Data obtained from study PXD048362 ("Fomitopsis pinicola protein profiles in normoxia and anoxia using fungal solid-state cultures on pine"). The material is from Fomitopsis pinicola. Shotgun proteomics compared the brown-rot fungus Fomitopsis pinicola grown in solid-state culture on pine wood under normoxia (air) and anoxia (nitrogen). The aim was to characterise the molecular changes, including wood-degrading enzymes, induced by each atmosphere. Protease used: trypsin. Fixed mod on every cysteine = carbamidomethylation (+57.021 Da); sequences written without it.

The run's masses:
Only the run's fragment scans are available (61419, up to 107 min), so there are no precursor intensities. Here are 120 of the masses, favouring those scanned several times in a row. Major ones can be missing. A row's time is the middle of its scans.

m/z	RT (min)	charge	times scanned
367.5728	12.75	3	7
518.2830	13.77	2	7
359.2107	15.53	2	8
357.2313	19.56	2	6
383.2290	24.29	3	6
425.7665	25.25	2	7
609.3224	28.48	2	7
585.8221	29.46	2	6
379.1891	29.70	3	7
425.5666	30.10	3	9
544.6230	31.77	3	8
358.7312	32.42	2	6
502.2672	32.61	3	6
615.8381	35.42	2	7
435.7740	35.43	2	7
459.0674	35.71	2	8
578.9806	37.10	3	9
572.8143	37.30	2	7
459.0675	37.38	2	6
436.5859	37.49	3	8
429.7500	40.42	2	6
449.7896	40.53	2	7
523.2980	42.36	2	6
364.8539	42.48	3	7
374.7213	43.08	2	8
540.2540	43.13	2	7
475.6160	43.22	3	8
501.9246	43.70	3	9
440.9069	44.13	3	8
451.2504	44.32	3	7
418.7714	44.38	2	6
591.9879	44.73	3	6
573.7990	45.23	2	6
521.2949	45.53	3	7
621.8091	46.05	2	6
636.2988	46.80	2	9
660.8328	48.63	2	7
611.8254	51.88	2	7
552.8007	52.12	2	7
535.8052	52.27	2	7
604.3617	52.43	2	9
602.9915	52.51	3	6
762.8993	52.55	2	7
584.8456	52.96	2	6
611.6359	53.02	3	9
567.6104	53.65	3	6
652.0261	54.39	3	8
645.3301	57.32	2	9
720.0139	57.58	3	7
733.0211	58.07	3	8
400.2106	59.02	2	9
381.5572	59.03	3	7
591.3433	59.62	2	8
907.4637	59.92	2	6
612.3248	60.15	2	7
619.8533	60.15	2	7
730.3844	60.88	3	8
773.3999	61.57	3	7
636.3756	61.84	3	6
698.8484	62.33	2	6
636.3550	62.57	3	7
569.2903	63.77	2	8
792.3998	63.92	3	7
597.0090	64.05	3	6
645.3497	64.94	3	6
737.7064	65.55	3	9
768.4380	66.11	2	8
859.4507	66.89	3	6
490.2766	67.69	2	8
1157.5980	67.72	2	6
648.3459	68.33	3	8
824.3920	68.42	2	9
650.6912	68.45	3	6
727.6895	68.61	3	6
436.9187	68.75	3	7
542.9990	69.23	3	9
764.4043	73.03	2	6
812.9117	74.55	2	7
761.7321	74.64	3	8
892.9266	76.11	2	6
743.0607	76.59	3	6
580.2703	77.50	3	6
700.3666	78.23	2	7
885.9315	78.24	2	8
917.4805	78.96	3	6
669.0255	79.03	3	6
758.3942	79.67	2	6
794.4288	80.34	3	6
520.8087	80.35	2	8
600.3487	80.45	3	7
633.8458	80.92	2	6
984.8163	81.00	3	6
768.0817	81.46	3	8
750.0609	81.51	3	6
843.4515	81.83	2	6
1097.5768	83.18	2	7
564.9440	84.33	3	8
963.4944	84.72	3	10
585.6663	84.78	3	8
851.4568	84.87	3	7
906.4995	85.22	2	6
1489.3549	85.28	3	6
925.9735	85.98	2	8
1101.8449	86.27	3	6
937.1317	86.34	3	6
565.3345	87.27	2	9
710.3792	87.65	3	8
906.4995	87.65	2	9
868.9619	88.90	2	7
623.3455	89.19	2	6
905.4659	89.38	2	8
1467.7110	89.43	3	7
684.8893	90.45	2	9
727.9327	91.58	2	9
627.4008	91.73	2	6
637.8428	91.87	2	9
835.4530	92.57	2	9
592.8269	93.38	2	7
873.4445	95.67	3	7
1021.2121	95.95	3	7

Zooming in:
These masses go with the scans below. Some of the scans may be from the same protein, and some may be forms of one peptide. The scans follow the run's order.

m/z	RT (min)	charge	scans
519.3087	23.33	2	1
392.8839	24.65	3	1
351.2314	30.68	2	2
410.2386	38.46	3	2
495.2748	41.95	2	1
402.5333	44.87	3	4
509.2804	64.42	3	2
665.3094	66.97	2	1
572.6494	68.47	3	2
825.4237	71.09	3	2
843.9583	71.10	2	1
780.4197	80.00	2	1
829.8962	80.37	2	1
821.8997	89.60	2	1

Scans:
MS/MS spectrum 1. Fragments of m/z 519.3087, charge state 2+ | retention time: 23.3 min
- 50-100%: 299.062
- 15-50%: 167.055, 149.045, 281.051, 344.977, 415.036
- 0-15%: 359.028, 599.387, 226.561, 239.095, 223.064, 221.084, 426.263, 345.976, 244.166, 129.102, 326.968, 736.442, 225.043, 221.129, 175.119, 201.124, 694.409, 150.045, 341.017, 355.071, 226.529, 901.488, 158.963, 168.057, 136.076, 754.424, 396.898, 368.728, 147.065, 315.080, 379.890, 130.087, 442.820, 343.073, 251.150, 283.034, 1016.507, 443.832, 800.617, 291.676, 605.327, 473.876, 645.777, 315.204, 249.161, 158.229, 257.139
ID: STIHPILTR [90%]
Ions assigned:
| m/z | ion |
|---|---|
| 175.119 | y1 |
| 368.728 | y6^2+ |
| 599.387 | y5 |
| 736.442 | y6 |

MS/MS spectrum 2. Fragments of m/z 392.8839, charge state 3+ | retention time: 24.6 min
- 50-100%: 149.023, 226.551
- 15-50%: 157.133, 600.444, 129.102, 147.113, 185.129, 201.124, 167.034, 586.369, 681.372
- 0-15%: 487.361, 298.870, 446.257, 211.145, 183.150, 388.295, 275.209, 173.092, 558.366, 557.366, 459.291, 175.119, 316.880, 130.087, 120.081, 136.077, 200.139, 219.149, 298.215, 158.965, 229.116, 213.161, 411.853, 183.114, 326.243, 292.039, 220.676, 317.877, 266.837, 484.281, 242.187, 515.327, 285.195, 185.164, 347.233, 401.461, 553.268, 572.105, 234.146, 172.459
ID: unassigned

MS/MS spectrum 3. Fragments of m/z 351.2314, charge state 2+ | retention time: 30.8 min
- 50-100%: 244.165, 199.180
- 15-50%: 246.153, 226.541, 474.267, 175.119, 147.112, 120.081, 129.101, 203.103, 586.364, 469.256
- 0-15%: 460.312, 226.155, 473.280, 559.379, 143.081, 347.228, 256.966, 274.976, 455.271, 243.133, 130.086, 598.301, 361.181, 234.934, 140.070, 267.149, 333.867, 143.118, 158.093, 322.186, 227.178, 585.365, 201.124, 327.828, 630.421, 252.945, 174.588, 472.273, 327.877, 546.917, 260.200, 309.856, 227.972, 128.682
ID: AAVLSLK [90%]
Ions assigned:
| m/z | ion |
|---|---|
| 129.101 | y1-H2O |
| 130.086 | y1-NH3 |
| 143.081 | b2 |
| 147.112 | y1 |
| 347.228 | y3 |
| 460.312 | y4 |
| 559.379 | y5 |
| 630.421 | y6 |

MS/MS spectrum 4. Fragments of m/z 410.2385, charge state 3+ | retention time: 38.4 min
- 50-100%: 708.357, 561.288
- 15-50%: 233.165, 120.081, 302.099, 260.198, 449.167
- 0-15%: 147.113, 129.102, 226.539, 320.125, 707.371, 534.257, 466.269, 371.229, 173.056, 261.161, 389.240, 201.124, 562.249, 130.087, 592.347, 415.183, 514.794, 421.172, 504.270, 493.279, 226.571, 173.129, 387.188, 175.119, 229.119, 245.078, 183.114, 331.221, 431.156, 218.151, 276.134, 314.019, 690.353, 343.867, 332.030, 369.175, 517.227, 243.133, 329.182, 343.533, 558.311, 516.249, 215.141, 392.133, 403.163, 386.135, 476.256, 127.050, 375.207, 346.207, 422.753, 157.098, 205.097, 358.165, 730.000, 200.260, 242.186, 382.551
ID: LSPSTLLADRR [90%]
Ions assigned:
| m/z | ion |
|---|---|
| 173.129 | a2 |
| 175.119 | y1 |
| 183.114 | b2-H2O |
| 201.124 | b2 |
| 331.221 | y2 |
| 343.533 | y9^3+ |
| 422.753 | y7^2+ |
| 466.269 | y8^2+ |
| 514.794 | y9^2+ |
| 558.311 | y10^2+ |

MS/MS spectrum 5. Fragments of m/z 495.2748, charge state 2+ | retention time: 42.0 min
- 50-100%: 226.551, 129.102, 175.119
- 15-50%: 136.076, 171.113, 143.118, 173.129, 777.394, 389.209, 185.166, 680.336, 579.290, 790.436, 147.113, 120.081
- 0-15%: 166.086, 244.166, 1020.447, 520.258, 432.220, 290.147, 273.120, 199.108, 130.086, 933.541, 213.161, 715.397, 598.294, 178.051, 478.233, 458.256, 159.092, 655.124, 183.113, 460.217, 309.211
ID: LVPTFAADR [99%]
Ions assigned:
| m/z | ion |
|---|---|
| 120.081 | imm. F |
| 175.119 | y1 |
| 185.166 | a2 |
| 213.161 | b2 |
| 273.120 | y2-NH3 |
| 290.147 | y2 |
| 432.220 | y4 |
| 579.290 | y5 |
| 680.336 | y6 |
| 777.394 | y7 |

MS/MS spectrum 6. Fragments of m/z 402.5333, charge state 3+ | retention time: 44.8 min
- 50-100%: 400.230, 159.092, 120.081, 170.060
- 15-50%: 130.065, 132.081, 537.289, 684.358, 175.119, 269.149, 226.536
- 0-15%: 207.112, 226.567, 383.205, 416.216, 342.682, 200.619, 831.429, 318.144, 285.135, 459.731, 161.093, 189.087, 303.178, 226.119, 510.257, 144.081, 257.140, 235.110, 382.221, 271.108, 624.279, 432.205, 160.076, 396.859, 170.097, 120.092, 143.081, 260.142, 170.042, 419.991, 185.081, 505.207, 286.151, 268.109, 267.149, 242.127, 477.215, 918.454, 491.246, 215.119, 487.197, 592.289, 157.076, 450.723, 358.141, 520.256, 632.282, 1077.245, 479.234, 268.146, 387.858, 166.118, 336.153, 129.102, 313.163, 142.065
ID: WTSFFHPQR [99%]
Ions assigned:
| m/z | ion |
|---|---|
| 120.081 | imm. F |
| 159.092 | imm. W |
| 161.093 | internal-TS-CO |
| 175.119 | y1 |
| 189.087 | internal-TS |
| 200.619 | y3^2+ |
| 226.119 | internal-PQ |
| 257.140 | internal-FH-CO |
| 260.142 | a2 |
| 269.149 | y4^2+ |
| 285.135 | internal-FH |
| 286.151 | y2-NH3 |
| 303.178 | y2 |
| 318.144 | internal-TSF-H2O |
| 336.153 | internal-TSF |
| 342.682 | y5^2+ |
| 382.221 | y3-H2O |
| 383.205 | y3-NH3 |
| 396.859 | parent-NH3^3+ |
| 400.230 | y3 |
| 416.216 | y6^2+ |
| 432.205 | internal-FFH |
| 450.723 | y7-H2O^2+ |
| 459.731 | y7^2+ |
| 510.257 | y8^2+ |
| 537.289 | y4 |
| 684.358 | y5 |
| 831.429 | y6 |
| 918.454 | y7 |

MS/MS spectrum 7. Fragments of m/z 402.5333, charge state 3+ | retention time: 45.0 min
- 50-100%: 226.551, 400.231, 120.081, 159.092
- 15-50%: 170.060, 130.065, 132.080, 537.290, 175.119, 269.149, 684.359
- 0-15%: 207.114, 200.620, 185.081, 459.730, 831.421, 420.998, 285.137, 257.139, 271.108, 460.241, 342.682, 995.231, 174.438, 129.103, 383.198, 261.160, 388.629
Same precursor as scan 6 and at about the same time. Shared peaks include scan 6's y3, y3^2+, y4, y4^2+, y5, y5^2+, y6 and y7^2+.
ID: WTSFFHPQR [99%]
Ions assigned:
| m/z | ion |
|---|---|
| 120.081 | imm. F |
| 159.092 | imm. W |
| 175.119 | y1 |
| 200.620 | y3^2+ |
| 257.139 | internal-FH-CO |
| 269.149 | y4^2+ |
| 285.137 | internal-FH |
| 342.682 | y5^2+ |
| 400.231 | y3 |
| 459.730 | y7^2+ |
| 537.290 | y4 |
| 684.359 | y5 |
| 831.421 | y6 |

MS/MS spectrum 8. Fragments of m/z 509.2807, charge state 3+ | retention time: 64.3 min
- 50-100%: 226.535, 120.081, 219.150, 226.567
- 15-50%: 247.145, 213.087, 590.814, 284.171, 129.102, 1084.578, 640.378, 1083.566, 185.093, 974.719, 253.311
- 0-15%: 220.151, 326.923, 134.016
ID: VFVPDSEIELLHK [90%]
Ions assigned:
| m/z | ion |
|---|---|
| 120.081 | imm. F |
| 129.102 | y1-H2O |
| 185.093 | internal-PD-CO |
| 213.087 | internal-PD |
| 219.150 | a2 |
| 220.151 | a2 iso1 |
| 247.145 | b2 |
| 284.171 | y2 |
| 590.814 | y10^2+ |
| 1083.566 | y9 |
| 1084.578 | y9 iso1 |

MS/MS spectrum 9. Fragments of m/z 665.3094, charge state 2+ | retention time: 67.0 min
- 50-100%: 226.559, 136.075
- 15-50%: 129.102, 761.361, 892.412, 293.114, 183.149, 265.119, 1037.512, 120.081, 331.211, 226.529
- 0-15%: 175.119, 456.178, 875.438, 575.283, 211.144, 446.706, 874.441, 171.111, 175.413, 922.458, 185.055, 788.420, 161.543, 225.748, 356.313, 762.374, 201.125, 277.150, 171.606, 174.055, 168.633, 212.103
ID: YEYLWEDGVR [99%]
Ions assigned:
| m/z | ion |
|---|---|
| 136.075 | imm. Y |
| 175.119 | y1 |
| 265.119 | a2 |
| 293.114 | b2 |
| 331.211 | y3 |
| 456.178 | b3 |
| 575.283 | y5 |
| 761.361 | y6 |
| 874.441 | y7 |
| 1037.512 | y8 |

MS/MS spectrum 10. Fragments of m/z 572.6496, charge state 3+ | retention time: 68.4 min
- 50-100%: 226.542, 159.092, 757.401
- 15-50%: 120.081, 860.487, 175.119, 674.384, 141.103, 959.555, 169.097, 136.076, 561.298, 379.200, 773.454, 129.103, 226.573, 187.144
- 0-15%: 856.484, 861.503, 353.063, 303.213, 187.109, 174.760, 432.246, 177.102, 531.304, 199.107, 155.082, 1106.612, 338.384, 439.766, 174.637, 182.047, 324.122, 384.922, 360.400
ID: APVGPTSFVSVLEEKR [99%]
Ions assigned:
| m/z | ion |
|---|---|
| 120.081 | imm. F |
| 141.103 | a2 |
| 155.082 | internal-GP |
| 169.097 | b2 |
| 175.119 | y1 |
| 187.109 | internal-VS |
| 199.107 | internal-PT |
| 303.213 | y2 |
| 561.298 | y4 |
| 674.384 | y5 |
| 757.401 | b8 |
| 773.454 | y6 |
| 860.487 | y7 |
| 959.555 | y8 |
| 1106.612 | y9 |

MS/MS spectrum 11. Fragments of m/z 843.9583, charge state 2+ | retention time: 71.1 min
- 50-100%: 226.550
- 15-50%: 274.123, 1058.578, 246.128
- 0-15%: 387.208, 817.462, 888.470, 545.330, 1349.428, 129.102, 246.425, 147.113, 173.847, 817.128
ID: CLIELGLASNAPTTVK [90%]
Ions assigned:
| m/z | ion |
|---|---|
| 129.102 | y1-H2O |
| 147.113 | y1 |
| 246.128 | a2 |
| 274.123 | b2 |
| 387.208 | b3 |
| 545.330 | y5 |
| 888.470 | y9 |
| 1058.578 | y11 |

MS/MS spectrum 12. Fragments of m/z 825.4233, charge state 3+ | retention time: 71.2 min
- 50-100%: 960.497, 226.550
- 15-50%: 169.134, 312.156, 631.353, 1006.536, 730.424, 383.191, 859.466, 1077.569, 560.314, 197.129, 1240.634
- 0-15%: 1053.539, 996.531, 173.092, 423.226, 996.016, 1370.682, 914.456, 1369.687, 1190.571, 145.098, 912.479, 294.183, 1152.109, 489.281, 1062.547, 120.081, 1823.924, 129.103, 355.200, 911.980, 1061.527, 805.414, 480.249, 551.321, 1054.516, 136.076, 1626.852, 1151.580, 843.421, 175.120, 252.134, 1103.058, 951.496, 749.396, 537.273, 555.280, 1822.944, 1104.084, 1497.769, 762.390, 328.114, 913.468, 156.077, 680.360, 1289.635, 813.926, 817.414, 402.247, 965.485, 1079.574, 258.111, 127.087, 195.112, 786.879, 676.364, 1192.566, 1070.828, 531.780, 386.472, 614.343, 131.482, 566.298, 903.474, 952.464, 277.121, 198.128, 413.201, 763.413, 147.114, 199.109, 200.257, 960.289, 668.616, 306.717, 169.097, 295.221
ID: no confident match

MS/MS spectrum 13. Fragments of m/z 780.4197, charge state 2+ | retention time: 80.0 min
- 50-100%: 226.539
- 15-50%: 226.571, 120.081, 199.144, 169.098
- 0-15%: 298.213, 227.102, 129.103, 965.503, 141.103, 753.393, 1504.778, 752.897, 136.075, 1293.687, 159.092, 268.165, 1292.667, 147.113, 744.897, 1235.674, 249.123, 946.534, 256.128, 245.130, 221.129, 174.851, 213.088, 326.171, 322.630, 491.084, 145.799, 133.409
ID: APVGPTSFVSVLEEK [90%]
Ions assigned:
| m/z | ion |
|---|---|
| 120.081 | imm. F |
| 129.103 | y1-H2O |
| 141.103 | a2 |
| 147.113 | y1 |
| 169.098 | b2 |
| 256.128 | internal-GPT |
| 268.165 | b3 |
| 744.897 | y14^2+ |
| 1235.674 | y11 |
| 1292.667 | y12 |

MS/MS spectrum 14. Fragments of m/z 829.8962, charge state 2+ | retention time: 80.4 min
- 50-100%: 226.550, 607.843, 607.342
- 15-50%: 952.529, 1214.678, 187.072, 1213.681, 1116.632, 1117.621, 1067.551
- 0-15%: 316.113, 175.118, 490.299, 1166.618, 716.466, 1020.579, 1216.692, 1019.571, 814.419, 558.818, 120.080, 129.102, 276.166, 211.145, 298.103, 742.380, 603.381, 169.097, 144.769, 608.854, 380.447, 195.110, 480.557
ID: SGGGSM(ox)VDPLTFAFTR [90%]
Ions assigned:
| m/z | ion |
|---|---|
| 120.080 | imm. F |
| 175.118 | y1 |
| 276.166 | y2 |
| 742.380 | y6 |
| 952.529 | y8 |
| 1067.551 | y9 |
| 1166.618 | y10 |

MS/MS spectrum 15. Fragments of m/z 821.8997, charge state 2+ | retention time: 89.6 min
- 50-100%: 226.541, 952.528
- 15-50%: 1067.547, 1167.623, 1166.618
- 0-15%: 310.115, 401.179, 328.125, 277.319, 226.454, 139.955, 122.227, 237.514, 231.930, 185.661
Compared with scan 14, the neutral mass is about 15.99 Da lighter. The peaks in common include that scan's y8, y9 and y10.
ID: SGGGSMVDPLTFAFTR [60%] / something unlisted [40%]
Ions assigned:
| m/z | ion |
|---|---|
| 328.125 | b5-H2O |
| 952.528 | y8 |
| 1067.547 | y9 |
| 1166.618 | y10 |
| 1167.623 | y10 iso1 |

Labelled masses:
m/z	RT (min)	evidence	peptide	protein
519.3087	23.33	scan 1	STIHPILTR	Vesicle tethering protein Uso1/P115-like head domain-containing protein (S8EB10)
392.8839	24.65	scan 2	unassigned	-
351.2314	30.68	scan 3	AAVLSLK	Vesicle tethering protein Uso1/P115-like head domain-containing protein (S8EB10)
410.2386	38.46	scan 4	LSPSTLLADRR	Vesicle tethering protein Uso1/P115-like head domain-containing protein (S8EB10)
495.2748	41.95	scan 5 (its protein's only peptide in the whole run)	LVPTFAADR	Major facilitator superfamily (MFS) profile domain-containing protein (S8FUK4) (rests on one peptide)
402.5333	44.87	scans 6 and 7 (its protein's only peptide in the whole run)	WTSFFHPQR	Glycoside hydrolase family 31 protein (A0A165MBC5) (rests on one peptide)
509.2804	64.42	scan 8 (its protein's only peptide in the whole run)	VFVPDSEIELLHK	Epoxide hydrolase N-terminal domain-containing protein (S8E5K2) (rests on one peptide)
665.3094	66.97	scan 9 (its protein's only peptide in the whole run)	YEYLWEDGVR	Mob1/phocein (A0A165SUN6) (rests on one peptide)
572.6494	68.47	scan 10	APVGPTSFVSVLEEKR	Vesicle tethering protein Uso1/P115-like head domain-containing protein (S8EB10)
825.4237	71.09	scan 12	unassigned	-
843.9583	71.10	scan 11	CLIELGLASNAPTTVK	Vesicle tethering protein Uso1/P115-like head domain-containing protein (S8EB10)
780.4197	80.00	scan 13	APVGPTSFVSVLEEK	Vesicle tethering protein Uso1/P115-like head domain-containing protein (S8EB10)
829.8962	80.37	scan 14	SGGGSM(ox)VDPLTFAFTR	Vesicle tethering protein Uso1/P115-like head domain-containing protein (S8EB10)
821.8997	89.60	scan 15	SGGGSMVDPLTFAFTR (uncertain)	Vesicle tethering protein Uso1/P115-like head domain-containing protein (S8EB10), if the peptide is right

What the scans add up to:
- Scans 1, 3, 4, 10, 11, 13 and 14: 7 peptides of Vesicle tethering protein Uso1/P115-like head domain-containing protein (FOMPIDRAFT_1060413, S8EB10, Fomitopsis schrenkii). These scans cover residues 32-49, 161-176, 303-334 and 625-633 of its 832 residues. Scan 15 may belong here too.